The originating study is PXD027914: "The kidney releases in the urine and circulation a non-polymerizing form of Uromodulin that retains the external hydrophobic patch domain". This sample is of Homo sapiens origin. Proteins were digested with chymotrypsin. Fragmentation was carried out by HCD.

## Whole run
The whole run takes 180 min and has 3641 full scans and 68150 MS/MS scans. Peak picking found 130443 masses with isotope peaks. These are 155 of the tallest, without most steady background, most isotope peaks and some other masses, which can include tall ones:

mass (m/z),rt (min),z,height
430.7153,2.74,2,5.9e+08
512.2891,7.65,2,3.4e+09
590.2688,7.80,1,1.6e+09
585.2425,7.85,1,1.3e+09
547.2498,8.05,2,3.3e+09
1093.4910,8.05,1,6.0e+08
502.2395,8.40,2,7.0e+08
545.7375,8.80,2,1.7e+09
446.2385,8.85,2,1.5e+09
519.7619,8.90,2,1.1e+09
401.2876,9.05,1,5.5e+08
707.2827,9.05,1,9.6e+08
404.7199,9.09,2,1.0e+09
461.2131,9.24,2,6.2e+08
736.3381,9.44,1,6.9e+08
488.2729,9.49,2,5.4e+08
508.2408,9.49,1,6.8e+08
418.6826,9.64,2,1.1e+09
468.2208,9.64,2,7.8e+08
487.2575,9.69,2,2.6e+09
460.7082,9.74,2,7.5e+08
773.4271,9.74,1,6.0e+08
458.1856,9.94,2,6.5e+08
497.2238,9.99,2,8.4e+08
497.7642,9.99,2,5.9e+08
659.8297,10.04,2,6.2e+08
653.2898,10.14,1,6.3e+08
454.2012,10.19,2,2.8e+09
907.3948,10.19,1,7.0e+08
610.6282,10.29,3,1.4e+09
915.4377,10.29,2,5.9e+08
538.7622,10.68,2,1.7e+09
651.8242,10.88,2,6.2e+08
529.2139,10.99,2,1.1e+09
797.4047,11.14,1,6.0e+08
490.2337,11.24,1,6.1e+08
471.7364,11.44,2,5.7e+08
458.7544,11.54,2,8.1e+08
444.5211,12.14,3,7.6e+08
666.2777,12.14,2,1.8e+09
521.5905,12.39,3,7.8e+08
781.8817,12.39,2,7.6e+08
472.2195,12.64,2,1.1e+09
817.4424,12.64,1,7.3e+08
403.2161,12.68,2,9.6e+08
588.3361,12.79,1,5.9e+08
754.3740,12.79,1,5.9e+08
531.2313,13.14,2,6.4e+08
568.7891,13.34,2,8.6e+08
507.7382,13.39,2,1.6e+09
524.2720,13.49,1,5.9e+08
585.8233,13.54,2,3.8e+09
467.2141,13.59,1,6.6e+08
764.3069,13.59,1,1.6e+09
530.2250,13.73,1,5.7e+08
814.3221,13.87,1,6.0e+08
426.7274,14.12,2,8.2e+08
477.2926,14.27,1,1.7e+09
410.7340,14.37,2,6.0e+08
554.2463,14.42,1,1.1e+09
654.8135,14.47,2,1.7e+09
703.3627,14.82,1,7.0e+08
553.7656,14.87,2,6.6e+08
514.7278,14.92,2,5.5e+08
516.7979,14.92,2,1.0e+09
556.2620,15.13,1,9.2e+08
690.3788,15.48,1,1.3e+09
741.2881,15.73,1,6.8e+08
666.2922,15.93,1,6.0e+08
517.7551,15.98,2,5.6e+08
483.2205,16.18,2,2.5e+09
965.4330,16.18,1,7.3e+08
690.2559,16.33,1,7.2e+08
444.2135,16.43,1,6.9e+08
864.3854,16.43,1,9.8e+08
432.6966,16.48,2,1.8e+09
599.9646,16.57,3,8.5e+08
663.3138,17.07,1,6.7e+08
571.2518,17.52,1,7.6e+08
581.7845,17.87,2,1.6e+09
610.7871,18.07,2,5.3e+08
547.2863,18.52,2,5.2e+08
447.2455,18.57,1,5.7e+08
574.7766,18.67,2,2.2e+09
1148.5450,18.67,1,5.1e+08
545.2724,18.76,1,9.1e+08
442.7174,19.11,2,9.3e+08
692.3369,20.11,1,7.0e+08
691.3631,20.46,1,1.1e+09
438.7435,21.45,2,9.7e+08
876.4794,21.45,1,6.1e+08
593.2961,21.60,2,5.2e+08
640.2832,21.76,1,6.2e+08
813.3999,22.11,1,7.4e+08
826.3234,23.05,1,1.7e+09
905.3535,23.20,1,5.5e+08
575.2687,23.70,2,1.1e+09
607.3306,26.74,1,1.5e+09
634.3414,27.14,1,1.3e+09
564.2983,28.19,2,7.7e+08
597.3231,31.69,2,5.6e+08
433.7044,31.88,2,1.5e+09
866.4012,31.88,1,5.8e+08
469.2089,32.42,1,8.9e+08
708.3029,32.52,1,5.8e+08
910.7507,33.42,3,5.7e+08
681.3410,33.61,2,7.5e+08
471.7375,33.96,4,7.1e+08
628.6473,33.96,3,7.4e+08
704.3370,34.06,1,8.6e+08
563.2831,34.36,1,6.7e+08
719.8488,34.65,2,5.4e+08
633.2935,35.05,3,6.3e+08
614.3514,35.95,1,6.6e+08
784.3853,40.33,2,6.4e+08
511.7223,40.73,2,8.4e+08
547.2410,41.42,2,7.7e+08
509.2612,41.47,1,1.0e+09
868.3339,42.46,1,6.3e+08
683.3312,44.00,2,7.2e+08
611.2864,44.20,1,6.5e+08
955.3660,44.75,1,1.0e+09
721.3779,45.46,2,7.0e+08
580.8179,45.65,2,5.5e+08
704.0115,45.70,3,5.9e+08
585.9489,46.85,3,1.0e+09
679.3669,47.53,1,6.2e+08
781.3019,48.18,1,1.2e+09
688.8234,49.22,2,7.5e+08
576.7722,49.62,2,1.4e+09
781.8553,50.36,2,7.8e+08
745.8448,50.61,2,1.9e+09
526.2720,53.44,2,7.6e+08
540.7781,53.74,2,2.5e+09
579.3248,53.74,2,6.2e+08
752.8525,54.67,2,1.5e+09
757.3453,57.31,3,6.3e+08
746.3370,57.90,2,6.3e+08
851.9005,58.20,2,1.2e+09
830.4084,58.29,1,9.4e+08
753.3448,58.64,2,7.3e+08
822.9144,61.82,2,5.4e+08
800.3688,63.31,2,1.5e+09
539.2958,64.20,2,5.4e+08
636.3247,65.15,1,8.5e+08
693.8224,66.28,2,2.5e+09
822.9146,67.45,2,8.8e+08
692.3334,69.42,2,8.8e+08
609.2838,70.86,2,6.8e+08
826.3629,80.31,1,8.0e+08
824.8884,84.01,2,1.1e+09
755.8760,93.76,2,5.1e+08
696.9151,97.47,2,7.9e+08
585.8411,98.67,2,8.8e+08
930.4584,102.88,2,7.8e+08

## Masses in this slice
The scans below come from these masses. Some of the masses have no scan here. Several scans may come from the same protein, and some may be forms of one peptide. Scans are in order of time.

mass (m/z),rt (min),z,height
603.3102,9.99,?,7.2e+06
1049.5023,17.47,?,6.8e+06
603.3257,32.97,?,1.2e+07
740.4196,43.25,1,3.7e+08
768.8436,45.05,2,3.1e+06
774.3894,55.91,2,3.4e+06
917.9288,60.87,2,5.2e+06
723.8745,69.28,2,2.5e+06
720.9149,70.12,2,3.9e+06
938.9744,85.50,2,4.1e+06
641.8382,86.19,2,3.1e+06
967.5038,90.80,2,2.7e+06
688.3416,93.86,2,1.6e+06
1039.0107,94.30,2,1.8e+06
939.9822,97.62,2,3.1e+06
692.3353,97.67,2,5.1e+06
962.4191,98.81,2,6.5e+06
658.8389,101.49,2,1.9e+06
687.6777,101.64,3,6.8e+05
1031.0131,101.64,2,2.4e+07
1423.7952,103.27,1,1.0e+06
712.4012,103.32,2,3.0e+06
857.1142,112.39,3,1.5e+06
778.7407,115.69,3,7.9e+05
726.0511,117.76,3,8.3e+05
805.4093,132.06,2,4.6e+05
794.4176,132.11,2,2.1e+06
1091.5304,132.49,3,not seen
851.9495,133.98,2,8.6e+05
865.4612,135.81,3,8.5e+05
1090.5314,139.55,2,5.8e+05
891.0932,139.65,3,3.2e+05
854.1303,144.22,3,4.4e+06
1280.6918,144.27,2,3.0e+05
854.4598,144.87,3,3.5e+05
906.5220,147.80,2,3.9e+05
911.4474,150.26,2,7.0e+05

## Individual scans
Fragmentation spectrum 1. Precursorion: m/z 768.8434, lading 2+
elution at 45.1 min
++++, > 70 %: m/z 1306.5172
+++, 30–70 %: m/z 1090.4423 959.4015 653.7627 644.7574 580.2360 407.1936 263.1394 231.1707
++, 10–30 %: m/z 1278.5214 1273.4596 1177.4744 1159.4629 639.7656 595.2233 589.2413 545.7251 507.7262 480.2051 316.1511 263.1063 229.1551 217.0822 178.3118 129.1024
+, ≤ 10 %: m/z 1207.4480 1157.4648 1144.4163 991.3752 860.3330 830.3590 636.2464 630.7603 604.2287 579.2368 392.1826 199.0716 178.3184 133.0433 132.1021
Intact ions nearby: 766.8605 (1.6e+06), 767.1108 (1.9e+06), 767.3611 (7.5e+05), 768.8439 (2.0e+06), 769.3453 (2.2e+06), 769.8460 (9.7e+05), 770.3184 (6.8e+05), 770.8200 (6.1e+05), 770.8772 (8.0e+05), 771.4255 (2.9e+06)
Proposed peptide: VGC[Carbamidomethyl]GERGNEMSEVL [0.90]
Protein: V-type proton ATPase catalytic subunit A (ATP6V1A, P38606)
Ion assignments: 129.1024 (a2); 132.1021 (y1); 133.0433 (Imm-C(cam)); 199.0716 (SE-H2O internal); 217.0822 (SE internal); 231.1707 (y2); 316.1511 (SEV internal); 480.2051 (b9++); 545.7251 (b10++); 580.2360 (b11-H2O++); 589.2413 (b11++); 644.7574 (b12-H2O++); 653.7627 (b12++); 830.3590 (b8); 959.4015 (b9); 1090.4423 (b10); 1159.4629 (b11-H2O); 1177.4744 (b11); 1278.5214 (a12); 1306.5172 (b12)

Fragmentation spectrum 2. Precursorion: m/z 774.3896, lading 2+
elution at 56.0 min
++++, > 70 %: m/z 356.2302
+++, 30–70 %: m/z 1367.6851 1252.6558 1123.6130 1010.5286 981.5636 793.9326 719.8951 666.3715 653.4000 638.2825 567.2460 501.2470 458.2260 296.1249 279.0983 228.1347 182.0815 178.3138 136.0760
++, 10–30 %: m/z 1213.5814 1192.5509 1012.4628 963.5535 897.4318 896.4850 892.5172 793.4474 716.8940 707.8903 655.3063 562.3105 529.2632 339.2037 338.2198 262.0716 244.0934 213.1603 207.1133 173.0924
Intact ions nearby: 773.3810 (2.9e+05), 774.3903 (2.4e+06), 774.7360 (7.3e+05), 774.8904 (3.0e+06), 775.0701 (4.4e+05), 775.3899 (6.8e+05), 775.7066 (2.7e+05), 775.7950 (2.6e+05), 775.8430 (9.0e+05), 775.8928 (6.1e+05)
Proposed peptide: KNIPTVNENLENY [0.99]
Protein: Lumican (LUM, P51884)
Ion assignments: 136.0760 (Imm-Y); 182.0815 (y1); 228.1347 (NI internal); 244.0934 (NE internal); 279.0983 (y2-NH3); 296.1249 (y2); 338.2198 (b3-H2O); 339.2037 (b3-NH3); 356.2302 (b3); 562.3105 (b10++); 653.4000 (b6); 655.3063 (PTVNEN internal); 896.4850 (b8); 1010.5286 (b9); 1123.6130 (b10); 1192.5509 (y10); 1252.6558 (b11)

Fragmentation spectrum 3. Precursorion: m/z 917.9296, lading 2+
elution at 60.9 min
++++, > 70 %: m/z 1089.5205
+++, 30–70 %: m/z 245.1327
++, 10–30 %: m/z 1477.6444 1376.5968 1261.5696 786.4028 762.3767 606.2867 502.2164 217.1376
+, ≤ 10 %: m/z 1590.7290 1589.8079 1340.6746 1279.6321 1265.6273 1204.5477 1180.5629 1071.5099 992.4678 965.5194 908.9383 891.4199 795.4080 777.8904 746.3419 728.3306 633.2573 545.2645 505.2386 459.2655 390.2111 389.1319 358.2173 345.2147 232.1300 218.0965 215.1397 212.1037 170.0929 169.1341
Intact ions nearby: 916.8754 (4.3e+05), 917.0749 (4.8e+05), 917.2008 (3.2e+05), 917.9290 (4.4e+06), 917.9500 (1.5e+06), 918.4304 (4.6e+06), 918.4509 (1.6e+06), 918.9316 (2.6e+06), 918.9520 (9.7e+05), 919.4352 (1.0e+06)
Proposed peptide: IMLTDGDPTEGVTDRSQ [0.99]
Protein: Inter-alpha-trypsin inhibitor heavy chain H1 (ITIH1, P19827)
Ion assignments: 215.1397 (LT internal); 217.1376 (a2); 245.1327 (b2); 358.2173 (b3); 389.1319 (TDGD internal); 390.2111 (y3); 459.2655 (b4); 505.2386 (y4); 545.2645 (y10++); 606.2867 (y5); 728.3306 (b7-H2O); 746.3419 (b7); 762.3767 (y7); 891.4199 (y8); 992.4678 (y9); 1071.5099 (y10-H2O); 1089.5205 (y10); 1204.5477 (y11); 1261.5696 (y12); 1376.5968 (y13); 1477.6444 (y14); 1590.7290 (y15)

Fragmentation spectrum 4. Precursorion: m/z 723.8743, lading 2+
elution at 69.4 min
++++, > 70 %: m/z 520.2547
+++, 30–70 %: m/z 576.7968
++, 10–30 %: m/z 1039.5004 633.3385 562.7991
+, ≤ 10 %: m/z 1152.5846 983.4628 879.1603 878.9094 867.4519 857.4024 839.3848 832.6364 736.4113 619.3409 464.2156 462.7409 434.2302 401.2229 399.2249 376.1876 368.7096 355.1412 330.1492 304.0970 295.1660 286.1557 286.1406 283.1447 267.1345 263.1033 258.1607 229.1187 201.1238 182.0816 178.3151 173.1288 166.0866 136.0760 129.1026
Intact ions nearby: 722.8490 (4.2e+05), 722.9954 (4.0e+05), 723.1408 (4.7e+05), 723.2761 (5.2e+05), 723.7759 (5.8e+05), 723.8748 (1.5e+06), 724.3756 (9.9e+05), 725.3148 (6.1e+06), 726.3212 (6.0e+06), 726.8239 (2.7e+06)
Proposed peptide: SIIREHMGDILY [0.99]
Protein: V-type proton ATPase catalytic subunit A (ATP6V1A, P38606)
Ion assignments: 136.0760 (Imm-Y); 173.1288 (a2); 182.0816 (y1); 201.1238 (b2); 229.1187 (DI internal); 286.1406 (GDI internal); 295.1660 (y2); 304.0970 (MGD internal); 368.7096 (b6++); 399.2249 (GDIL internal); 434.2302 (b7++); 462.7409 (b8++); 520.2547 (b9++); 576.7968 (b10++); 633.3385 (b11++); 736.4113 (b6); 867.4519 (b7); 1039.5004 (b9); 1152.5846 (b10)

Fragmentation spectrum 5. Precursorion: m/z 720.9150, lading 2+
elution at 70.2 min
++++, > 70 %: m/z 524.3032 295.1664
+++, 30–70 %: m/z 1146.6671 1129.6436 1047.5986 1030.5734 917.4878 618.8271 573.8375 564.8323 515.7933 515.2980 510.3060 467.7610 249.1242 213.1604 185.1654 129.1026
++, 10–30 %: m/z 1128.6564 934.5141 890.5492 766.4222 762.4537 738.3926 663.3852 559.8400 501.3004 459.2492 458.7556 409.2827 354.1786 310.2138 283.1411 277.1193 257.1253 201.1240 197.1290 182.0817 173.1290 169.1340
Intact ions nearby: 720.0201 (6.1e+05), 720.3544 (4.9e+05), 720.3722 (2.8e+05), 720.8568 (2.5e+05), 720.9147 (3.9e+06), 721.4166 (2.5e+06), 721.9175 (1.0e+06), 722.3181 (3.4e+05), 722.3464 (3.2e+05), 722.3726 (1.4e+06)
Proposed peptide: QQKPGQAPVLVIY [0.99]
Protein: Probable non-functional immunoglobulin lambda variable 3-32 (IGLV3-32, A0A0A0MS00) (or a close relative)
Ion assignments: 169.1340 (PV-CO internal); 182.0817 (y1); 185.1654 (VL-CO internal); 197.1290 (PV internal); 213.1604 (VL internal); 257.1253 (b2); 283.1411 (PGQ internal); 295.1664 (y2); 310.2138 (PVL internal); 354.1786 (PGQA internal); 409.2827 (PVLV internal); 458.7556 (b9-H2O++); 459.2492 (b9-NH3++); 467.7610 (b9++); 515.2980 (b10-H2O++); 515.7933 (b10-NH3++); 524.3032 (b10++); 564.8323 (b11-H2O++); 573.8375 (b11++); 738.3926 (b7); 917.4878 (b9-NH3); 934.5141 (b9); 1030.5734 (b10-NH3); 1047.5986 (b10); 1128.6564 (b11-H2O); 1129.6436 (b11-NH3); 1146.6671 (b11)

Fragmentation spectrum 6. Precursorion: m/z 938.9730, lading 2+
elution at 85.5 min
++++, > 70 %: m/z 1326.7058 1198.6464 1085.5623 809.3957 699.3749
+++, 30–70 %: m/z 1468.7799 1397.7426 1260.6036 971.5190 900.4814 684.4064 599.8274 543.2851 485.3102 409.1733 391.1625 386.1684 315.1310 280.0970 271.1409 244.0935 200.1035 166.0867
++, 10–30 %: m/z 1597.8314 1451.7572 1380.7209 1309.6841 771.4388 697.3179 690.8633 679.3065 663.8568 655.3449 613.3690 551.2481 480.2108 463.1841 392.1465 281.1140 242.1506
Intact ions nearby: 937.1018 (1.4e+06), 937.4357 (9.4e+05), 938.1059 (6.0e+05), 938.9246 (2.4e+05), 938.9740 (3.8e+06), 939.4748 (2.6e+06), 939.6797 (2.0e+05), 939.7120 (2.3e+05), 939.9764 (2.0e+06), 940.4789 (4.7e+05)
Proposed peptide: KGSLVQASEANLQAAQDF [0.99]
Protein: Inter-alpha-trypsin inhibitor heavy chain H1 (ITIH1, P19827)
Ion assignments: 166.0867 (y1); 200.1035 (QA internal); 242.1506 (LQ internal); 244.0935 (QD internal); 271.1409 (QAA internal); 281.1140 (y2); 315.1310 (EAN internal); 386.1684 (AAQD internal); 391.1625 (y3-H2O); 392.1465 (y3-NH3); 409.1733 (y3); 463.1841 (y4-NH3); 480.2108 (y4); 485.3102 (b5); 543.2851 (b11++); 551.2481 (y5); 599.8274 (b12++); 613.3690 (b6); 655.3449 (b13-NH3++); 663.8568 (b13++); 679.3065 (y6); 684.4064 (b7); 690.8633 (b14-NH3++); 699.3749 (b14++); 771.4388 (b8); 900.4814 (b9); 971.5190 (b10); 1085.5623 (b11); 1198.6464 (b12); 1309.6841 (b13-NH3); 1326.7058 (b13); 1380.7209 (b14-NH3); 1397.7426 (b14); 1451.7572 (b15-NH3); 1468.7799 (b15)

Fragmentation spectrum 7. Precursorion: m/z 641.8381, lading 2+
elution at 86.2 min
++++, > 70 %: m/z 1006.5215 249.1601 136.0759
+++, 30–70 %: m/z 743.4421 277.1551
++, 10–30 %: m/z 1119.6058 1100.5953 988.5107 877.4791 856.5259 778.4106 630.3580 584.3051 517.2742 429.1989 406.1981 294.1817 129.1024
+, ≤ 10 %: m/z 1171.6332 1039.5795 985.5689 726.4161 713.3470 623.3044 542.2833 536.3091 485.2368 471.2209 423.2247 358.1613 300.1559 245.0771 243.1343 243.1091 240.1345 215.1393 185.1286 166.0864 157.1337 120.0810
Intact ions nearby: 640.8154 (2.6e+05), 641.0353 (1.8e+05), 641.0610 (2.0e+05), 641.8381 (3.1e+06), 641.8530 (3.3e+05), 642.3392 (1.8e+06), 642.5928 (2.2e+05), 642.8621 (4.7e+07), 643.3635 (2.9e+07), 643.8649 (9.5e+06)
Proposed peptide: YLEVNQLEKF [0.99]
Protein: Lumican (LUM, P51884)
Ion assignments: 120.0810 (Imm-F); 136.0759 (Imm-Y); 166.0864 (y1); 215.1393 (LE-CO internal); 243.1091 (NQ internal); 243.1343 (LE internal); 249.1601 (a2); 277.1551 (b2); 294.1817 (y2); 406.1981 (b3); 423.2247 (y3); 471.2209 (EVNQ internal); 485.2368 (NQLE internal); 536.3091 (y4); 778.4106 (y6); 877.4791 (y7); 988.5107 (y8-H2O); 1006.5215 (y8); 1119.6058 (y9)

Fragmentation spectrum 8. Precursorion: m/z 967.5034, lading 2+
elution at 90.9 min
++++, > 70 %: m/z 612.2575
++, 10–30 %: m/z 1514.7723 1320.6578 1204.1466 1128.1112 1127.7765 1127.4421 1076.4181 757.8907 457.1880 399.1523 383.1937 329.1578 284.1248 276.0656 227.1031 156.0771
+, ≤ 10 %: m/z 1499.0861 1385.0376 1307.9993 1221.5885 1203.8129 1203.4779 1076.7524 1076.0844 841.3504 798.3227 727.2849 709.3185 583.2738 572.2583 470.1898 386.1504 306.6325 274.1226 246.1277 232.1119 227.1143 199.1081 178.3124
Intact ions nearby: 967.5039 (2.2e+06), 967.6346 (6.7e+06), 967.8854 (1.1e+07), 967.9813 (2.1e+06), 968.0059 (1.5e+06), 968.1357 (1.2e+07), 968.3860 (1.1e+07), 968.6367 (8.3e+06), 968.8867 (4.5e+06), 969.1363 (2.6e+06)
Proposed peptide: VVTSQVVNTANEAREVAF [0.60]; something else [0.40]
Protein: Inter-alpha-trypsin inhibitor heavy chain H1 (ITIH1, P19827), if the peptide is right
Ion assignments: 1221.5885 (y11); 1320.6578 (y12)

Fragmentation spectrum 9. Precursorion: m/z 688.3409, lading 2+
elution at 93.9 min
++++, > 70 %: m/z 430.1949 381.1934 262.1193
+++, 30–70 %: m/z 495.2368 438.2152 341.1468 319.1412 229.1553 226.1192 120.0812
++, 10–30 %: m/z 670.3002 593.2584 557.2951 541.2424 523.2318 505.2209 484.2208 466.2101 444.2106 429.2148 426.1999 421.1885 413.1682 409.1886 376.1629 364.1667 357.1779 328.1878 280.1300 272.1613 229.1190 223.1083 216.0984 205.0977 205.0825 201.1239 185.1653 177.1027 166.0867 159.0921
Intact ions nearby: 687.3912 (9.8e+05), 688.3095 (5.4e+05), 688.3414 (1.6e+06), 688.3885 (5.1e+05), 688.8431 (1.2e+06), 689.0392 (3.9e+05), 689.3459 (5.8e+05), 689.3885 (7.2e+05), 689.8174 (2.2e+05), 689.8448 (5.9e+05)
Proposed peptide: LVDVDLQYPQDA [0.80]; something else [0.20]
Protein: Inter-alpha-trypsin inhibitor heavy chain H1 (ITIH1, P19827), if the peptide is right
Ion assignments: 185.1653 (a2); 205.0825 (y2); 328.1878 (b3); 413.1682 (y4-NH3); 430.1949 (y4); 593.2584 (y5)

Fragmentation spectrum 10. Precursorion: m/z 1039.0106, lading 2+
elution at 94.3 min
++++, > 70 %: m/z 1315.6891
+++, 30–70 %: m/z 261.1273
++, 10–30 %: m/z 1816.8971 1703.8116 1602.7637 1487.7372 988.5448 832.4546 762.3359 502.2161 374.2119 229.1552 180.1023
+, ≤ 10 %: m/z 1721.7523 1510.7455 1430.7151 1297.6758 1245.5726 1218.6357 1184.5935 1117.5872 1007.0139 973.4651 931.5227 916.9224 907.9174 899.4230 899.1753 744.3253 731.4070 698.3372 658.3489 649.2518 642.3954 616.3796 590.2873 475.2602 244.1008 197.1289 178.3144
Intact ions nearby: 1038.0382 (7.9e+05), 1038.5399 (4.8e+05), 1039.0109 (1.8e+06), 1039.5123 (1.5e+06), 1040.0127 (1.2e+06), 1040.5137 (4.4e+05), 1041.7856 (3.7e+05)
Proposed peptide: IM[Oxidation]LTDGDPTEGVTDRSQIL [0.99]
Protein: Inter-alpha-trypsin inhibitor heavy chain H1 (ITIH1, P19827)
Ion assignments: 197.1289 (b2-CH4SO); 261.1273 (b2); 374.2119 (b3); 475.2602 (b4); 590.2873 (b5); 616.3796 (y5); 658.3489 (y12++); 698.3372 (b7-CH4SO); 731.4070 (y6); 744.3253 (b7-H2O); 762.3359 (b7); 832.4546 (y7); 907.9174 (b17-H2O++); 916.9224 (b17++); 931.5227 (y8); 973.4651 (b18++); 988.5448 (y9); 1007.0139 (precursor-CH4SO++); 1117.5872 (y10); 1218.6357 (y11); 1245.5726 (b12); 1297.6758 (y12-H2O); 1315.6891 (y12); 1430.7151 (y13); 1487.7372 (y14); 1602.7637 (y15); 1703.8116 (y16); 1816.8971 (y17)

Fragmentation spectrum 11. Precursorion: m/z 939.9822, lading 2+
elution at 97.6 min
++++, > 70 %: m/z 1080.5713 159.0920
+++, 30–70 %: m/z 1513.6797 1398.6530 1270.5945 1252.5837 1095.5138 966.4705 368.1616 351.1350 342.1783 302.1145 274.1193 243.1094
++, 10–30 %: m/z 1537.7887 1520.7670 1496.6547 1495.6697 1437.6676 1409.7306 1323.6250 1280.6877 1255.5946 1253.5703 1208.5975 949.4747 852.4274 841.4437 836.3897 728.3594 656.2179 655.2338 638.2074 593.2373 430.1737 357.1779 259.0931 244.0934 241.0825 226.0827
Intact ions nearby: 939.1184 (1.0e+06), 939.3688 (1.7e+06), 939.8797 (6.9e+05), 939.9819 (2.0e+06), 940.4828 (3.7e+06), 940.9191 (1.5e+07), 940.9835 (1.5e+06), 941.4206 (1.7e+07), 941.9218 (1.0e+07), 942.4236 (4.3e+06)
Proposed peptide: NQVQESLPELSNHASIL [0.90]
Protein: Inter-alpha-trypsin inhibitor heavy chain H1 (ITIH1, P19827)
Ion assignments: 226.0827 (b2-NH3); 243.1094 (b2); 342.1783 (b3); 357.1779 (VQE internal); 1080.5713 (y10); 1280.6877 (y12); 1409.7306 (y13); 1520.7670 (y14-NH3); 1537.7887 (y14)
Probably mixed in: EEANNDLENKIQDWY [z=2] - 259.0931 (b2); 368.1616 (y2); 852.4274 (y6); 966.4705 (y7); 1095.5138 (y8); 1208.5975 (y9); 1270.5945 (b11); 1323.6250 (y10); 1398.6530 (b12); 1437.6676 (y11); 1513.6797 (b13)

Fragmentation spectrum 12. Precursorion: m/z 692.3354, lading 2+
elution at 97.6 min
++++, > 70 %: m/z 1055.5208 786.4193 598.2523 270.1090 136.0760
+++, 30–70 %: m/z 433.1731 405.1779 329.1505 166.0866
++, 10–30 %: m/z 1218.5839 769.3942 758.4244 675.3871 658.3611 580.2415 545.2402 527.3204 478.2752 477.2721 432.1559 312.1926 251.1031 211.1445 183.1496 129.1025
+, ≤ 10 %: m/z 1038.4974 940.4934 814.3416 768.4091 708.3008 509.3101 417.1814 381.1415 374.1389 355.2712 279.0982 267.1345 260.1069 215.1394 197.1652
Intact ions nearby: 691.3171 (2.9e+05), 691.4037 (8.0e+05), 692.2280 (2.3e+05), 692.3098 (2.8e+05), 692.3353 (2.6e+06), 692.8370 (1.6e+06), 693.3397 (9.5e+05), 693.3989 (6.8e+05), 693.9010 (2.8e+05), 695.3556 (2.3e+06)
Proposed peptide: KILGDMQPGDYF [0.99]
Protein: Inter-alpha-trypsin inhibitor heavy chain H1 (ITIH1, P19827)
Ion assignments: 136.0760 (Imm-Y); 166.0866 (y1); 251.1031 (DY-CO internal); 260.1069 (MQ internal); 270.1090 (PGD internal); 279.0982 (DY internal); 329.1505 (y2); 355.2712 (b3); 417.1814 (LGDM internal); 432.1559 (GDMQ internal); 433.1731 (PGDY internal); 509.3101 (b5-H2O); 527.3204 (b5); 580.2415 (y5-H2O); 598.2523 (y5); 658.3611 (b6); 708.3008 (y6-H2O); 758.4244 (a7); 768.4091 (b7-H2O); 769.3942 (b7-NH3); 786.4193 (b7); 940.4934 (b9); 1038.4974 (b10-NH3); 1055.5208 (b10); 1218.5839 (b11)

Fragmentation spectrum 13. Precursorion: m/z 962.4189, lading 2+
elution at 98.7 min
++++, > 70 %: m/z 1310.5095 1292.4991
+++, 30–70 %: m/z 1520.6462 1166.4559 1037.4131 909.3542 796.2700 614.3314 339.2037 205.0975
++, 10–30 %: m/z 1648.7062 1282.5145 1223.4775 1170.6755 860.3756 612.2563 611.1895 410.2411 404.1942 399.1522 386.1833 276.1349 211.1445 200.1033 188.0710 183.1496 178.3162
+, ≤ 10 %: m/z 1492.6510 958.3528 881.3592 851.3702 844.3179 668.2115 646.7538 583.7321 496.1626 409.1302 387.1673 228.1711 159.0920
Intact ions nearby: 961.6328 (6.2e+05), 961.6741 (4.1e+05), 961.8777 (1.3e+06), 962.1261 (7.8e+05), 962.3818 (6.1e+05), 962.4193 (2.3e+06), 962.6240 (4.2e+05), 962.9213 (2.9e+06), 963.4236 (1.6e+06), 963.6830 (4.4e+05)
Proposed peptide: no reliable match

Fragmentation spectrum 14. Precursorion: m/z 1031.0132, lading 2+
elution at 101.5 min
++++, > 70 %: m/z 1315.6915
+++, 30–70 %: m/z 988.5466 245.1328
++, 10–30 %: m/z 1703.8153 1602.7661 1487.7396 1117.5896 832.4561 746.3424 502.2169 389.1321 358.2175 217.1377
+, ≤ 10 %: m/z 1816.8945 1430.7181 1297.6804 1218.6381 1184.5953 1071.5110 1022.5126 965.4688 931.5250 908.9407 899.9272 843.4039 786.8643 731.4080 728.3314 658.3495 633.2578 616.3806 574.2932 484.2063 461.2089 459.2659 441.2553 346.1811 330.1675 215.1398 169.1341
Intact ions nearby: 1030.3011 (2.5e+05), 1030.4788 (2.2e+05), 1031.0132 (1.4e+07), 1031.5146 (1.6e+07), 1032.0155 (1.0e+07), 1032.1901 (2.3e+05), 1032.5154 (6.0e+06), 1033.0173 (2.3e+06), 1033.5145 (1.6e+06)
Relative to scan 10, this peptide measures about 15.99 Da lighter. Recurring here: that scan's y11, y12, y12++, y13, y14, y15, y16 and y17. Moved by the same mass: that scan's b2 to 245.1328, b3 to 358.2175, b4 to 459.2659, b5 to 574.2932, b7 to 746.3424.
Proposed peptide: IMLTDGDPTEGVTDRSQIL [0.99]
Protein: Inter-alpha-trypsin inhibitor heavy chain H1 (ITIH1, P19827)
Ion assignments: 215.1398 (LT internal); 217.1377 (a2); 245.1328 (b2); 330.1675 (LTD internal); 346.1811 (MLT internal); 358.2175 (b3); 389.1321 (TDGD internal); 441.2553 (b4-H2O); 459.2659 (b4); 461.2089 (MLTD internal); 574.2932 (b5); 616.3806 (y5); 658.3495 (y12++); 728.3314 (b7-H2O); 731.4080 (y6); 746.3424 (b7); 832.4561 (y7); 899.9272 (b17-H2O++); 931.5250 (y8); 965.4688 (b18++); 988.5466 (y9); 1022.5126 (precursor-NH3++); 1117.5896 (y10); 1218.6381 (y11); 1297.6804 (y12-H2O); 1315.6915 (y12); 1430.7181 (y13); 1487.7396 (y14); 1602.7661 (y15); 1703.8153 (y16); 1816.8945 (y17)

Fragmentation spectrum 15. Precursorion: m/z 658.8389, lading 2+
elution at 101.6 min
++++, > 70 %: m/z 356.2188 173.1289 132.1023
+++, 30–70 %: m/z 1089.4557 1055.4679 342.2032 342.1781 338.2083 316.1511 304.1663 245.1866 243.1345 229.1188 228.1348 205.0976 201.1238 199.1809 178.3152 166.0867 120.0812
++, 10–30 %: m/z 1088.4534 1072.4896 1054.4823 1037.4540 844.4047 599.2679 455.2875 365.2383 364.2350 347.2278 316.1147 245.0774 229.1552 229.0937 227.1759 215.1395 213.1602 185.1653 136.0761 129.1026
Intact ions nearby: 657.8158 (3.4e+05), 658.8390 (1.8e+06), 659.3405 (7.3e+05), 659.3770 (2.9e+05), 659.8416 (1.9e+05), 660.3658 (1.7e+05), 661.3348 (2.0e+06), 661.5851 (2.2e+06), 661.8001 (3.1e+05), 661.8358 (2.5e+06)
Proposed peptide: SLDEATNLNGGLL [0.90]
Protein: Inter-alpha-trypsin inhibitor heavy chain H1 (ITIH1, P19827)
Ion assignments: 132.1023 (y1); 173.1289 (a2); 201.1238 (b2); 227.1759 (y2-H2O); 228.1348 (GGL internal); 229.0937 (NGG internal); 245.1866 (y2); 316.1147 (DEA internal); 316.1511 (b3); 342.1781 (NLN internal); 599.2679 (b6-H2O); 844.4047 (b8); 1054.4823 (b11-H2O); 1055.4679 (b11-NH3); 1072.4896 (b11)

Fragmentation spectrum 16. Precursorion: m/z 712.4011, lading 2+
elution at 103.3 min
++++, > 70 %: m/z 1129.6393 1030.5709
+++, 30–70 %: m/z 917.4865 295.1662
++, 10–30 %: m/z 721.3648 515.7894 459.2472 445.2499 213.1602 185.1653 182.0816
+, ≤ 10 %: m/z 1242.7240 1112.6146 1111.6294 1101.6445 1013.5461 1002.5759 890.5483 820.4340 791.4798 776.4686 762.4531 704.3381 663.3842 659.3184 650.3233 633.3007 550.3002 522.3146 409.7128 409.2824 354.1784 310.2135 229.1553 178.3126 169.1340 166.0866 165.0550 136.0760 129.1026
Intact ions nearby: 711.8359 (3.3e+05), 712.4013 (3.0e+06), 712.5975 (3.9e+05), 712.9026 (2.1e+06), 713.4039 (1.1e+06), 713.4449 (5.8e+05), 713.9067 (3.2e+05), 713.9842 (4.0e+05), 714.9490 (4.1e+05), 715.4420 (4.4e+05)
Relative to scan 5, this peptide measures about 17.03 Da lighter. The peaks in common include scan 5's y1 and y2. Moved by the same mass, divided by the ion's charge: that scan's b7 to 721.3648, b9 to 917.4865, b9++ to 459.2472, b10 to 1030.5709, b10++ to 515.7894.
Proposed peptide: [Gln->pyro-Glu]-QQKPGQAPVLVIY [0.99]
Protein: Probable non-functional immunoglobulin lambda variable 3-32 (IGLV3-32, A0A0A0MS00) (or a close relative)
Ion assignments: 136.0760 (Imm-Y); 182.0816 (y1); 185.1653 (VL-CO internal); 213.1602 (VL internal); 295.1662 (y2); 310.2135 (PVL internal); 354.1784 (PGQA internal); 409.2824 (PVLV internal); 409.7128 (b8++); 459.2472 (b9++); 515.7894 (b10++); 550.3002 (PGQAPV internal); 633.3007 (b6-NH3); 650.3233 (b6); 704.3381 (b7-NH3); 721.3648 (b7); 917.4865 (b9); 1002.5759 (a10); 1013.5461 (b10-NH3); 1030.5709 (b10); 1101.6445 (a11); 1111.6294 (b11-H2O); 1112.6146 (b11-NH3); 1129.6393 (b11); 1242.7240 (b12)

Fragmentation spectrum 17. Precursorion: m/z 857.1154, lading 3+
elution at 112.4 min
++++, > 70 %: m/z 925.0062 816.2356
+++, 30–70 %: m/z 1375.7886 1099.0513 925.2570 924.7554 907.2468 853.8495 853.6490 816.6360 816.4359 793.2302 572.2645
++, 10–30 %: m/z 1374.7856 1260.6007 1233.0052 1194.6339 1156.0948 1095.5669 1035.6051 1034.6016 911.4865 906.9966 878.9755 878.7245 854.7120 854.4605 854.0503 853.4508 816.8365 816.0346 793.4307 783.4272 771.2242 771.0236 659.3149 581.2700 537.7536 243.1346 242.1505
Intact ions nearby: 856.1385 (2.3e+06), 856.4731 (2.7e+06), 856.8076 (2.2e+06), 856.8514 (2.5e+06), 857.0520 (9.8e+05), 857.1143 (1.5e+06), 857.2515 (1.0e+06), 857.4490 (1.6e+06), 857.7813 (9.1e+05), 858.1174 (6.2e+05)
Proposed peptide: HIN[Deamidated]HNNLTESVGPLPKSLEDLQL [0.20]; HINHN[Deamidated]NLTESVGPLPKSLEDLQL [0.20]; HINHNN[Deamidated]LTESVGPLPKSLEDLQL [0.15]; something else [0.45]
Protein: Lumican (LUM, P51884), if the peptide is right
Ion assignments for the leading candidate: 242.1505 (y2-H2O); 243.1346 (y2-NH3); 537.7536 (b9++); 572.2645 (b10-H2O++); 581.2700 (b10++); 659.3149 (b12++); 854.4605 (y16-H2O++); 1099.0513 (b20++); 1260.6007 (b11)

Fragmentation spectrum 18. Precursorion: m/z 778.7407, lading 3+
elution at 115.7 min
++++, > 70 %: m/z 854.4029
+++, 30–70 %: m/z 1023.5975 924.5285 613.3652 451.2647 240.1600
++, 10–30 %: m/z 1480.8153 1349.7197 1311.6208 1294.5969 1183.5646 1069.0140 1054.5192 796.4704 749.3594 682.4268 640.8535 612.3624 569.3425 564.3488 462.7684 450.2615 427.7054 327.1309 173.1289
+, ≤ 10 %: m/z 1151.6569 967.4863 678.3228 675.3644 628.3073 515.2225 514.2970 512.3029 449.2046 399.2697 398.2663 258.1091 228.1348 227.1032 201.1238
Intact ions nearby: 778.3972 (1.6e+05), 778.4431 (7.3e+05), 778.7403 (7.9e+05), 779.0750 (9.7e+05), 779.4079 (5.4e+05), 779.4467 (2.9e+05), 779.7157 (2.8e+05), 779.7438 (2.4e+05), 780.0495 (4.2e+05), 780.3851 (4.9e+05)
Proposed peptide: RGIEILNQVQESLPELSNHAS [0.99]
Protein: Inter-alpha-trypsin inhibitor heavy chain H1 (ITIH1, P19827)
Ion assignments: 173.1289 (SL-CO internal); 201.1238 (SL internal); 227.1032 (PE internal); 228.1348 (LN internal); 258.1091 (QE internal); 427.7054 (y8++); 462.7684 (b8++); 512.3029 (b9++); 515.2225 (y5); 569.3425 (b5); 628.3073 (y6); 640.8535 (b11++); 675.3644 (b12-H2O++); 678.3228 (PELSNH internal); 682.4268 (b6); 796.4704 (b7); 854.4029 (y8); 924.5285 (b8); 967.4863 (y9); 1023.5975 (b9); 1054.5192 (y10); 1151.6569 (b10); 1183.5646 (y11); 1294.5969 (y12-NH3); 1311.6208 (y12); 1349.7197 (b12-H2O); 1480.8153 (b13)

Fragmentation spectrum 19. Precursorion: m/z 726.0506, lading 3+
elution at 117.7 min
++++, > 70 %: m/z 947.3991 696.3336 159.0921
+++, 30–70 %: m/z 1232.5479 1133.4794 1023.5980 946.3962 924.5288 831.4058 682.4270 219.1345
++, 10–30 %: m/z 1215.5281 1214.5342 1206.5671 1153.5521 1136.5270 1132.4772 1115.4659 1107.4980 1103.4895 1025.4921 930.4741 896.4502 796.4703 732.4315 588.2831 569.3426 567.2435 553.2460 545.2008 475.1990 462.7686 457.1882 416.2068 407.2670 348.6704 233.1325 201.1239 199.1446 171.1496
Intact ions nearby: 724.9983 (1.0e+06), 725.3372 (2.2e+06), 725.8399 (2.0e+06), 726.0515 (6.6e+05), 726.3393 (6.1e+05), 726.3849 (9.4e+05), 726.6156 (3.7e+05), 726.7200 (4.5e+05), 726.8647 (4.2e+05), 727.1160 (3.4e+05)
Relative to scan 18, this peptide measures about 158.07 Da lighter. Recurring here: that scan's b5, b6, b7, b8, b8++ and b9. Moved by the same mass, divided by the ion's charge: that scan's y8 to 696.3336 (y6 here), y8++ to 348.6704 (y6++ here), y10 to 896.4502 (y8 here), y11 to 1025.4921 (y9 here), y12 to 1153.5521 (y10 here).
Proposed peptide: RGIEILNQVQESLPELSNH [0.90]
Protein: Inter-alpha-trypsin inhibitor heavy chain H1 (ITIH1, P19827)
Ion assignments: 348.6704 (y6++); 462.7686 (b8++); 569.3426 (b5); 682.4270 (b6); 696.3336 (y6); 796.4703 (b7); 896.4502 (y8); 924.5288 (b8); 1023.5980 (b9); 1025.4921 (y9); 1136.5270 (y10-NH3); 1153.5521 (y10)

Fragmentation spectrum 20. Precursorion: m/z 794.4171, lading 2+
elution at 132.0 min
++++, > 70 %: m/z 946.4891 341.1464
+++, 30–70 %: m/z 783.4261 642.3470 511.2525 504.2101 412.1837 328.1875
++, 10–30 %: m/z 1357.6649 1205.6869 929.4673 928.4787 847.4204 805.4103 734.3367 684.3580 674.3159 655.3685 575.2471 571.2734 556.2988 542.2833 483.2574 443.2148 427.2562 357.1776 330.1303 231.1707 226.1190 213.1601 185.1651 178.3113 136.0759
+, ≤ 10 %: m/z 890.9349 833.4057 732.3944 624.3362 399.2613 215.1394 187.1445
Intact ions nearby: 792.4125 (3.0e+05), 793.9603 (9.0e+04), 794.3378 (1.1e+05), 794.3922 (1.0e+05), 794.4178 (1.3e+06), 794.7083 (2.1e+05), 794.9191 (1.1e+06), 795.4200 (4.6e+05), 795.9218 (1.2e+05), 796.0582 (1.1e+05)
Proposed peptide: LVDVDLQYPQDAVL [0.99]
Protein: Inter-alpha-trypsin inhibitor heavy chain H1 (ITIH1, P19827)
Ion assignments: 136.0759 (Imm-Y); 185.1651 (a2); 213.1601 (b2); 226.1190 (PQ internal); 231.1707 (y2); 328.1875 (b3); 330.1303 (DVD internal); 341.1464 (PQD internal); 357.1776 (DLQ internal); 399.2613 (a4); 412.1837 (PQDA internal); 427.2562 (b4); 443.2148 (DVDL internal); 504.2101 (YPQD internal); 511.2525 (PQDAV internal); 542.2833 (b5); 624.3362 (y6-H2O); 642.3470 (y6); 655.3685 (b6); 783.4261 (b7); 805.4103 (y7); 928.4787 (b8-H2O); 929.4673 (b8-NH3); 946.4891 (b8); 1357.6649 (b12)

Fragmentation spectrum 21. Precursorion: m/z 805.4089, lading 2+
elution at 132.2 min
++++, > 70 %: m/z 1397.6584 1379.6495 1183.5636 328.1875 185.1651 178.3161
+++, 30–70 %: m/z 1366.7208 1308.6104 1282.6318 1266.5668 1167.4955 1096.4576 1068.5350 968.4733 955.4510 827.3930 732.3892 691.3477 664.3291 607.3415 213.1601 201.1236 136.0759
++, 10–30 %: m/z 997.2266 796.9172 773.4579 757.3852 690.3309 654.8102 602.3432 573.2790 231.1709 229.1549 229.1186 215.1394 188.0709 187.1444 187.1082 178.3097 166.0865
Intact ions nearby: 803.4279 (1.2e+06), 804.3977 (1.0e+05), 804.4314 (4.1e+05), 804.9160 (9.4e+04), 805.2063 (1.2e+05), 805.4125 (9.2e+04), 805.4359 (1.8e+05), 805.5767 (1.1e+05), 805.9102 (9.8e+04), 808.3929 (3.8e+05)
Against scan 20, the neutral mass is about 21.98 Da heavier. Recurring here: that scan's b2, b3 and y2. Moved by the same mass: scan 20's b12 to 1379.6495, y6 to 664.3291, y7 to 827.3930.
Proposed peptide: LVDVDLQYPQDAVL and a sodium ion in place of a proton (+21.982 Da), position not fixed by the fragments [0.90]
Protein: Inter-alpha-trypsin inhibitor heavy chain H1 (ITIH1, P19827)
Ion assignments: 136.0759 (Imm-Y); 185.1651 (a2); 201.1236 (DL-CO internal); 213.1601 (b2); 229.1186 (DL internal); 231.1709 (y2); 328.1875 (b3); 664.3291 (y6); 827.3930 (y7); 955.4510 (y8); 1068.5350 (y9); 1183.5636 (y10); 1282.6318 (y11); 1308.6104 (b11); 1379.6495 (b12); 1397.6584 (y12)

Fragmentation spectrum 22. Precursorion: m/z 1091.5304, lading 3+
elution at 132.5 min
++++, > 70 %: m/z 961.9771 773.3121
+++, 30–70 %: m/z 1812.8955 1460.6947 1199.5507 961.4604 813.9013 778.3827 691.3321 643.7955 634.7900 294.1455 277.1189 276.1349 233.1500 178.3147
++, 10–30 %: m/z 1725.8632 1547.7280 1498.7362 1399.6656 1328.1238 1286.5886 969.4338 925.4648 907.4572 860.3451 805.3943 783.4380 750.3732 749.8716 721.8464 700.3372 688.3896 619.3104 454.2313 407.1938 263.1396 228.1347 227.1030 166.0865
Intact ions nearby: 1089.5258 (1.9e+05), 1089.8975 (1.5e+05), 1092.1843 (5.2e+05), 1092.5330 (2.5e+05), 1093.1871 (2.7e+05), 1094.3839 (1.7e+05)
Proposed peptide: C[Carbamidomethyl]LGNPEREGSVSIVGAVSPPGGDFSDPVTSATL [0.90]
Protein: V-type proton ATPase catalytic subunit A (ATP6V1A, P38606)
Ion assignments: 227.1030 (PE internal); 228.1347 (VGA internal); 233.1500 (y2); 634.7900 (b12-H2O++); 643.7955 (b12++); 688.3896 (y7); 691.3321 (b13-H2O++); 700.3372 (b13++); 749.8716 (b14++); 750.3732 (b14++ iso1); 778.3827 (b15++); 805.3943 (b16-NH3++); 813.9013 (b16++); 1199.5507 (b11); 1286.5886 (b12); 1399.6656 (b13); 1460.6947 (y15); 1498.7362 (b14); 1547.7280 (y16); 1725.8632 (b17); 1812.8955 (b18)

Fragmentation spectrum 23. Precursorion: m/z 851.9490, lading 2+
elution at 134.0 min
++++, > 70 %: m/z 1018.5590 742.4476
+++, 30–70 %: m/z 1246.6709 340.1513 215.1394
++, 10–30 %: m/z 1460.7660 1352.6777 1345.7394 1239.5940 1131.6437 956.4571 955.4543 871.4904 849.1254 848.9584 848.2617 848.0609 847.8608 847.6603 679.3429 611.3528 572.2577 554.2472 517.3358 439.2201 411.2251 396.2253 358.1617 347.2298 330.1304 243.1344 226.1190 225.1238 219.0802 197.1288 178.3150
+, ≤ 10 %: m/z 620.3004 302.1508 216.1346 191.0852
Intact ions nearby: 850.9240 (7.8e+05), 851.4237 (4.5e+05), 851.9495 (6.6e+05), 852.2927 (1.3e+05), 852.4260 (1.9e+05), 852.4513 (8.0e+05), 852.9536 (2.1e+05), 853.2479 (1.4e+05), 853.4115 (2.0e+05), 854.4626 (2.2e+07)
Proposed peptide: EIDVDIFEPQGISKL [0.99]
Protein: Inter-alpha-trypsin inhibitor heavy chain H1 (ITIH1, P19827)
Ion assignments: 215.1394 (a2); 216.1346 (SK internal); 225.1238 (b2-H2O); 226.1190 (PQ internal); 243.1344 (b2); 330.1304 (DVD internal); 340.1513 (b3-H2O); 347.2298 (y3); 358.1617 (b3); 396.2253 (PQGI internal); 439.2201 (b4-H2O); 517.3358 (y5); 554.2472 (b5-H2O); 572.2577 (b5); 611.3528 (PQGISK internal); 742.4476 (y7); 871.4904 (y8); 1018.5590 (y9); 1131.6437 (y10); 1246.6709 (y11); 1345.7394 (y12); 1460.7660 (y13)

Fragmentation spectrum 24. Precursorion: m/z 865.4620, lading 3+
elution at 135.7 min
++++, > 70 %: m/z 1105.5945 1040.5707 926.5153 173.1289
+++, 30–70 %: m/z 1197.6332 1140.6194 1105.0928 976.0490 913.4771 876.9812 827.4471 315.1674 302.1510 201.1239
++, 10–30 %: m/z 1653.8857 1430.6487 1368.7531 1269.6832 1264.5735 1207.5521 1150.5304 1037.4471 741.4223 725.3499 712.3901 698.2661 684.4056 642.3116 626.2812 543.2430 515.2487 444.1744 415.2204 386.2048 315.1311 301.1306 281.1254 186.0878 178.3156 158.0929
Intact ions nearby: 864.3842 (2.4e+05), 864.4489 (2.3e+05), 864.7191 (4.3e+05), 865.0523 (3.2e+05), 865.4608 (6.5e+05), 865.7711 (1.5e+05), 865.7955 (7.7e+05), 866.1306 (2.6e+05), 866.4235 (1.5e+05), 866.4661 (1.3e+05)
Proposed peptide: SINAEEVVVGDLVEVKGGDRIPADL [0.99]
Protein: Sodium/potassium-transporting ATPase subunit alpha-1 (ATP1A1, P05023)
Ion assignments: 158.0929 (NA-CO internal); 173.1289 (a2); 186.0878 (NA internal); 201.1239 (b2); 315.1311 (NAE internal); 315.1674 (b3); 386.2048 (b4); 415.2204 (y4); 444.1744 (NAEE internal); 515.2487 (b5); 626.2812 (b6-H2O); 684.4056 (y6); 725.3499 (b7-H2O); 741.4223 (y14++); 827.4471 (y16++); 876.9812 (y17++); 913.4771 (y9); 926.5153 (y18++); 976.0490 (y19++); 1040.5707 (y20++); 1105.0928 (y21++); 1105.5945 (y21++ iso1); 1197.6332 (y23++); 1269.6832 (y12); 1368.7531 (y13); 1653.8857 (y16)

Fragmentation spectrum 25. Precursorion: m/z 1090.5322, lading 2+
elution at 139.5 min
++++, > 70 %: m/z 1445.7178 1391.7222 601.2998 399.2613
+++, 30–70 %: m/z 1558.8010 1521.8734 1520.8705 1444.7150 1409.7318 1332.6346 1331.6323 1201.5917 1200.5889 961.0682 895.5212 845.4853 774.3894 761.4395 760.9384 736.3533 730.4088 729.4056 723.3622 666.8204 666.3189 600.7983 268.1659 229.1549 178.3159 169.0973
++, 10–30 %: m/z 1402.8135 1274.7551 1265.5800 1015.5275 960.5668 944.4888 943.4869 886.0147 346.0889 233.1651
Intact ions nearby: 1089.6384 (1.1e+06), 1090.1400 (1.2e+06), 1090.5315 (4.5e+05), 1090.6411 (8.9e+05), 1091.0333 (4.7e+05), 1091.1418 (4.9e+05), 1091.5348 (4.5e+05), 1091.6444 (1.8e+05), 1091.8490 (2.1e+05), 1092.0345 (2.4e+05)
Proposed peptide: GIAGSDVSKQAADMILLDDNF [0.60]; something else [0.40]
Protein: Sodium/potassium-transporting ATPase subunit alpha-1 (ATP1A1, P05023) (or a close relative), if the peptide is right
Ion assignments: 600.7983 (b13++); 666.3189 (b14++); 666.8204 (b14++ iso1); 736.3533 (y6); 943.4869 (b10); 944.4888 (b10 iso1); 1200.5889 (b13); 1201.5917 (b13 iso1); 1331.6323 (b14); 1332.6346 (b14 iso1); 1444.7150 (b15)

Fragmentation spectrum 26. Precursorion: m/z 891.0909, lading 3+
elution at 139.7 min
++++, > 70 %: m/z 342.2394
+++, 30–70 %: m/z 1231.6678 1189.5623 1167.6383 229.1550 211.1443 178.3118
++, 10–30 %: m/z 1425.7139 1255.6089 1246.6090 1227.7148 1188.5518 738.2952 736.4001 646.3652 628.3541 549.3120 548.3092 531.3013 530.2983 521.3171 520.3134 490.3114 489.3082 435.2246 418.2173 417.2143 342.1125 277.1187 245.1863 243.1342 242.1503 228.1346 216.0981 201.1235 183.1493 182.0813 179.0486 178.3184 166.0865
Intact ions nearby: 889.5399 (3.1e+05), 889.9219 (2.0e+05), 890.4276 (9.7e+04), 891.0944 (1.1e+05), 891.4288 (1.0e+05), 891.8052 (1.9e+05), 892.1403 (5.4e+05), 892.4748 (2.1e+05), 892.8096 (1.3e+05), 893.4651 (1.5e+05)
Proposed peptide: unidentified

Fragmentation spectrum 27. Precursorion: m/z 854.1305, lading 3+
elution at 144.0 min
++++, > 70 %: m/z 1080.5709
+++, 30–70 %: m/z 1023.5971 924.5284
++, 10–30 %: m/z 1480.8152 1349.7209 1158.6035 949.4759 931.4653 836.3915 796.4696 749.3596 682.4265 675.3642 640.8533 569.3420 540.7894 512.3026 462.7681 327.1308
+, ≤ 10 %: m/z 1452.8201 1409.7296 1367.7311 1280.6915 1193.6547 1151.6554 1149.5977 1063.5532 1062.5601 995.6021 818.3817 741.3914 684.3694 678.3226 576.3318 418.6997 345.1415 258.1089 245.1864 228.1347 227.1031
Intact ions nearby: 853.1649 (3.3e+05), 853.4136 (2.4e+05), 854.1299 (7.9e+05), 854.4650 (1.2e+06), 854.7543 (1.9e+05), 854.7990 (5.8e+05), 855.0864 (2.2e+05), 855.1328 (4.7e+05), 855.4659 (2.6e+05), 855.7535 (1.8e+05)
Compared with scan 18, this peptide measures about 226.17 Da heavier. Shared peaks include that scan's b7, b8, b8++, b9, b9++, b10, b11++ and b13. Moved by the same mass, divided by the ion's charge: that scan's y5 to 741.3914 (y7 here), y8 to 1080.5709 (y10 here), y8++ to 540.7894 (y10++ here), y9 to 1193.6547 (y11 here), y11 to 1409.7296 (y13 here).
Proposed peptide: RGIEILNQVQESLPELSNHASIL [0.99]
Protein: Inter-alpha-trypsin inhibitor heavy chain H1 (ITIH1, P19827)
Ion assignments: 227.1031 (PE internal); 228.1347 (LN internal); 245.1864 (y2); 258.1089 (QE internal); 327.1308 (QES-H2O internal); 345.1415 (QES internal); 462.7681 (b8++); 512.3026 (b9++); 540.7894 (y10++); 569.3420 (b5); 576.3318 (b10++); 640.8533 (b11++); 675.3642 (b12-H2O++); 678.3226 (PELSNH internal); 682.4265 (b6); 684.3694 (b12++); 741.3914 (y7); 796.4696 (b7); 924.5284 (b8); 931.4653 (y17-NH3++); 995.6021 (a9); 1023.5971 (b9); 1062.5601 (y10-H2O); 1063.5532 (y10-NH3); 1080.5709 (y10); 1149.5977 (b21-H2O++); 1151.6554 (b10); 1158.6035 (b21++); 1193.6547 (y11); 1280.6915 (b11); 1349.7209 (b12-H2O); 1367.7311 (b12); 1409.7296 (y13); 1452.8201 (a13); 1480.8152 (b13)

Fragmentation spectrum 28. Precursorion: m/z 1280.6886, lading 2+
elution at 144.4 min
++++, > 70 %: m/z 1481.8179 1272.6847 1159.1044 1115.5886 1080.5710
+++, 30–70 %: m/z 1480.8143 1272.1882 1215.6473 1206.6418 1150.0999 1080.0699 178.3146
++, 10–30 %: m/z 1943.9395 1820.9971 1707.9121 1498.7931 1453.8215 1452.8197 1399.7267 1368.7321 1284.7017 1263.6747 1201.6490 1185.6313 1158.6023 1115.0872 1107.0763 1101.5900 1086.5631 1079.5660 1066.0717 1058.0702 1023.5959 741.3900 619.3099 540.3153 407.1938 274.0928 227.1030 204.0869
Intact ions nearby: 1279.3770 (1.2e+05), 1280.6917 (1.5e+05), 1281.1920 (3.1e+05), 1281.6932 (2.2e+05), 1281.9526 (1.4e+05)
The same neutral mass as scan 27, in a different charge state and at about the same time. Shared peaks include scan 27's b9, b13, b21++, y7 and y10.
Proposed peptide: RGIEILNQVQESLPELSNHASIL [0.90]
Protein: Inter-alpha-trypsin inhibitor heavy chain H1 (ITIH1, P19827)
Ion assignments: 540.3153 (y5); 741.3900 (y7); 1023.5959 (b9); 1079.5660 (b19++); 1080.5710 (y10); 1115.0872 (b20++); 1150.0999 (b21-NH3++); 1158.6023 (b21++); 1206.6418 (b22-NH3++); 1263.6747 (b11-NH3); 1272.1882 (precursor-NH3++); 1272.6847 (precursor-NH3++ iso1); 1452.8197 (a13); 1453.8215 (a13 iso1); 1480.8143 (b13); 1481.8179 (b13 iso1)

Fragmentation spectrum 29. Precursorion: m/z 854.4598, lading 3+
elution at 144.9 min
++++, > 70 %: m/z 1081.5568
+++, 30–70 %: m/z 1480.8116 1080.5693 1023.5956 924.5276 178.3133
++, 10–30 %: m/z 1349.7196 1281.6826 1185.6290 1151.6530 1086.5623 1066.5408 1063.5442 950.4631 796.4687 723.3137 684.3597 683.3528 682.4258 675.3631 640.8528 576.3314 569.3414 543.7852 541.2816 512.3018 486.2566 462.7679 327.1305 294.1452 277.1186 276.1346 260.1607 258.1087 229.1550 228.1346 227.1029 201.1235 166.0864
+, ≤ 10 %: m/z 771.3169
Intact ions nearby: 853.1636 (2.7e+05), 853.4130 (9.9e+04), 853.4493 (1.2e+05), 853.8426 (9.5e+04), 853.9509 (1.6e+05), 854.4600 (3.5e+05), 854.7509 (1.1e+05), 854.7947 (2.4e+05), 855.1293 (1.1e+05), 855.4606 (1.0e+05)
Compared with scan 27, the neutral mass is about 0.99 Da heavier. Shared peaks include that scan's b8, b8++, b9, b9++, b10, b10++, b11++ and b13. Moved by the same mass, divided by the ion's charge: that scan's y10 to 1081.5568, y10++ to 541.2816.
Proposed peptide: RGIEILNQVQESLPELSN[Deamidated]HASIL [0.75]; something else [0.25]
Protein: Inter-alpha-trypsin inhibitor heavy chain H1 (ITIH1, P19827), if the peptide is right
Ion assignments: 201.1235 (SL internal); 227.1029 (PE internal); 228.1346 (LN internal); 258.1087 (QE internal); 462.7679 (b8++); 512.3018 (b9++); 541.2816 (y10++); 569.3414 (b5); 576.3314 (b10++); 640.8528 (b11++); 675.3631 (b12-H2O++); 682.4258 (b6); 796.4687 (b7); 924.5276 (b8); 1023.5956 (b9); 1063.5442 (y10-H2O); 1081.5568 (y10); 1151.6530 (b10); 1349.7196 (b12-H2O); 1480.8116 (b13)

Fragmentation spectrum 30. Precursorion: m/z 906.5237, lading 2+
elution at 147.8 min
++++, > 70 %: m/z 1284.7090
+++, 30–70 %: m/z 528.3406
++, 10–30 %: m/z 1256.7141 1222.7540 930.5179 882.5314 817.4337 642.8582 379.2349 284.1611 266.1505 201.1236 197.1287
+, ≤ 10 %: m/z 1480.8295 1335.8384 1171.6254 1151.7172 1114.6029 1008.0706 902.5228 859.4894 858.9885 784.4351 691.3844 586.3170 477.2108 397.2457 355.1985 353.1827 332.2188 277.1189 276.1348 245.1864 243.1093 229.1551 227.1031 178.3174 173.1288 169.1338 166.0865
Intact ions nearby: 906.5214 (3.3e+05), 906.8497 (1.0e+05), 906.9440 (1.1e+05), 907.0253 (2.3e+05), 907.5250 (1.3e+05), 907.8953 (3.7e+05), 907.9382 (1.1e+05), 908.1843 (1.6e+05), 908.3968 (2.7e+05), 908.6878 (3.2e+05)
Proposed peptide: SFNQIARLPSGLPVSLL [0.99]
Protein: Lumican (LUM, P51884)
Ion assignments: 169.1338 (PV-CO internal); 173.1288 (SL-CO internal); 197.1287 (PV internal); 201.1236 (SL internal); 243.1093 (NQ internal); 245.1864 (y2); 266.1505 (PVS-H2O internal); 284.1611 (PVS internal); 332.2188 (y3); 355.1985 (LPSG internal); 397.2457 (LPVS internal); 477.2108 (b4); 528.3406 (y5); 586.3170 (b11++); 642.8582 (b12++); 691.3844 (b13++); 784.4351 (b15++); 817.4337 (b7); 882.5314 (y9); 902.5228 (a8); 930.5179 (b8); 1114.6029 (b10); 1151.7172 (y11); 1171.6254 (b11); 1222.7540 (y12); 1256.7141 (a12); 1284.7090 (b12); 1335.8384 (y13); 1480.8295 (b14)

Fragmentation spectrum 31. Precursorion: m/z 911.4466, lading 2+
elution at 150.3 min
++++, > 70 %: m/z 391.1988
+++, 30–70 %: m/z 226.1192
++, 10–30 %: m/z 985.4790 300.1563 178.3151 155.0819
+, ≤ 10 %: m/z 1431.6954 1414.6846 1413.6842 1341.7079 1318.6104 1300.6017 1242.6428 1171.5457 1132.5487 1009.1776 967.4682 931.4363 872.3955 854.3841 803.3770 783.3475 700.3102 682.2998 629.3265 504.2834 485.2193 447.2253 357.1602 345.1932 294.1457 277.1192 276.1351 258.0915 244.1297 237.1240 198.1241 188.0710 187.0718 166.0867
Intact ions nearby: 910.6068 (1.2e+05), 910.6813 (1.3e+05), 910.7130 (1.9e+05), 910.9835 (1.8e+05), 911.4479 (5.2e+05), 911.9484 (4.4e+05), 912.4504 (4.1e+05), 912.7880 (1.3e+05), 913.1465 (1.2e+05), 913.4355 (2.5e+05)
Proposed peptide: DALFPC[Carbamidomethyl]VQGGTTAIPGAF [0.99]
Protein: V-type proton ATPase catalytic subunit A (ATP6V1A, P38606)
Ion assignments: 155.0819 (PG internal); 166.0867 (y1); 187.0718 (b2); 226.1192 (PGA internal); 237.1240 (y2); 258.0915 (PC[Carbamidomethyl] internal); 276.1351 (y3-H2O); 294.1457 (y3); 300.1563 (b3); 357.1602 (PC[Carbamidomethyl]V internal); 391.1988 (y4); 447.2253 (b4); 485.2193 (PC[Carbamidomethyl]VQ internal); 504.2834 (y5); 803.3770 (b7); 931.4363 (b8); 1300.6017 (b13-H2O); 1318.6104 (b13); 1413.6842 (b14-H2O); 1414.6846 (b14-H2O iso1); 1431.6954 (b14)

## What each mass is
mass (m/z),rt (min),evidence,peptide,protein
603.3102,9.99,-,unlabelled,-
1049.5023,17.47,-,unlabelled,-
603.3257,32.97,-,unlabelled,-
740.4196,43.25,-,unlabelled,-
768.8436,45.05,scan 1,VGC[Carbamidomethyl]GERGNEMSEVL,ATP6V1A
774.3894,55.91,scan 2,KNIPTVNENLENY,LUM
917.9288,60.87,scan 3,IMLTDGDPTEGVTDRSQ,ITIH1
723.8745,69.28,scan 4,SIIREHMGDILY,ATP6V1A
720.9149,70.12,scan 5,QQKPGQAPVLVIY,IGLV3-32 (or a close relative)
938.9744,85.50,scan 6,KGSLVQASEANLQAAQDF,ITIH1
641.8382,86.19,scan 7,YLEVNQLEKF,LUM
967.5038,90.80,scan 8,VVTSQVVNTANEAREVAF (uncertain),"ITIH1, if the peptide is right"
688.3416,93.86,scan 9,LVDVDLQYPQDA (uncertain),"ITIH1, if the peptide is right"
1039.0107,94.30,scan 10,IM[Oxidation]LTDGDPTEGVTDRSQIL,ITIH1
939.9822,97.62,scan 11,NQVQESLPELSNHASIL,ITIH1
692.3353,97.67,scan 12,KILGDMQPGDYF,ITIH1
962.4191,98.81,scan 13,unlabelled,-
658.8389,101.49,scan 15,SLDEATNLNGGLL,ITIH1
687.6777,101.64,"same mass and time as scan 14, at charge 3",IMLTDGDPTEGVTDRSQIL,ITIH1
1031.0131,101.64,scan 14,IMLTDGDPTEGVTDRSQIL,ITIH1
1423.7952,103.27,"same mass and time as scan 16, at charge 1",[Gln->pyro-Glu]-QQKPGQAPVLVIY,IGLV3-32 (or a close relative)
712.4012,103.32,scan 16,[Gln->pyro-Glu]-QQKPGQAPVLVIY,IGLV3-32 (or a close relative)
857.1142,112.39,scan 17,HIN[Deamidated]HNNLTESVGPLPKSLEDLQL (only a guess),"LUM, if the peptide is right"
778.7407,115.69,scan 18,RGIEILNQVQESLPELSNHAS,ITIH1
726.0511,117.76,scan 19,RGIEILNQVQESLPELSNH,ITIH1
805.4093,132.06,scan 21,"LVDVDLQYPQDAVL, carrying a sodium ion in place of a proton (+21.982 Da) at an undetermined site",ITIH1
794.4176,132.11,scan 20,LVDVDLQYPQDAVL,ITIH1
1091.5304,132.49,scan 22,C[Carbamidomethyl]LGNPEREGSVSIVGAVSPPGGDFSDPVTSATL,ATP6V1A
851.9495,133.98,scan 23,EIDVDIFEPQGISKL,ITIH1
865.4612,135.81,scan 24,SINAEEVVVGDLVEVKGGDRIPADL,ATP1A1
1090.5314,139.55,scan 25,GIAGSDVSKQAADMILLDDNF (uncertain),"ATP1A1 (or a close relative), if the peptide is right"
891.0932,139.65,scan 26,unlabelled,-
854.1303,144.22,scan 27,RGIEILNQVQESLPELSNHASIL,ITIH1
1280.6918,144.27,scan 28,RGIEILNQVQESLPELSNHASIL,ITIH1
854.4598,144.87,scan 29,RGIEILNQVQESLPELSN[Deamidated]HASIL (uncertain),"ITIH1, if the peptide is right"
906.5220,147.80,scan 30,SFNQIARLPSGLPVSLL,LUM
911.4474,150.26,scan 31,DALFPC[Carbamidomethyl]VQGGTTAIPGAF,ATP6V1A

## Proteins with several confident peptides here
- Scans 1, 4, 22 and 31: 4 peptides of V-type proton ATPase catalytic subunit A (ATP6V1A, P38606). These scans cover residues 235-252, 275-288, 394-426 and 568-579 of its 617 residues.
- Scans 2, 7 and 30: 3 peptides of Lumican (LUM, P51884). These scans cover residues 192-208 and 267-289 of its 338 residues. Scan 17 may belong here too.
- Scans 3, 6, 10, 11, 12, 14, 15, 18, 19, 20, 21, 23, 27 and 28: 11 peptides of Inter-alpha-trypsin inhibitor heavy chain H1 (ITIH1, P19827). These scans cover residues 191-205, 317-328, 341-358, 363-417 and 480-493 of its 911 residues. Scans 8, 9 and 29 may belong here too.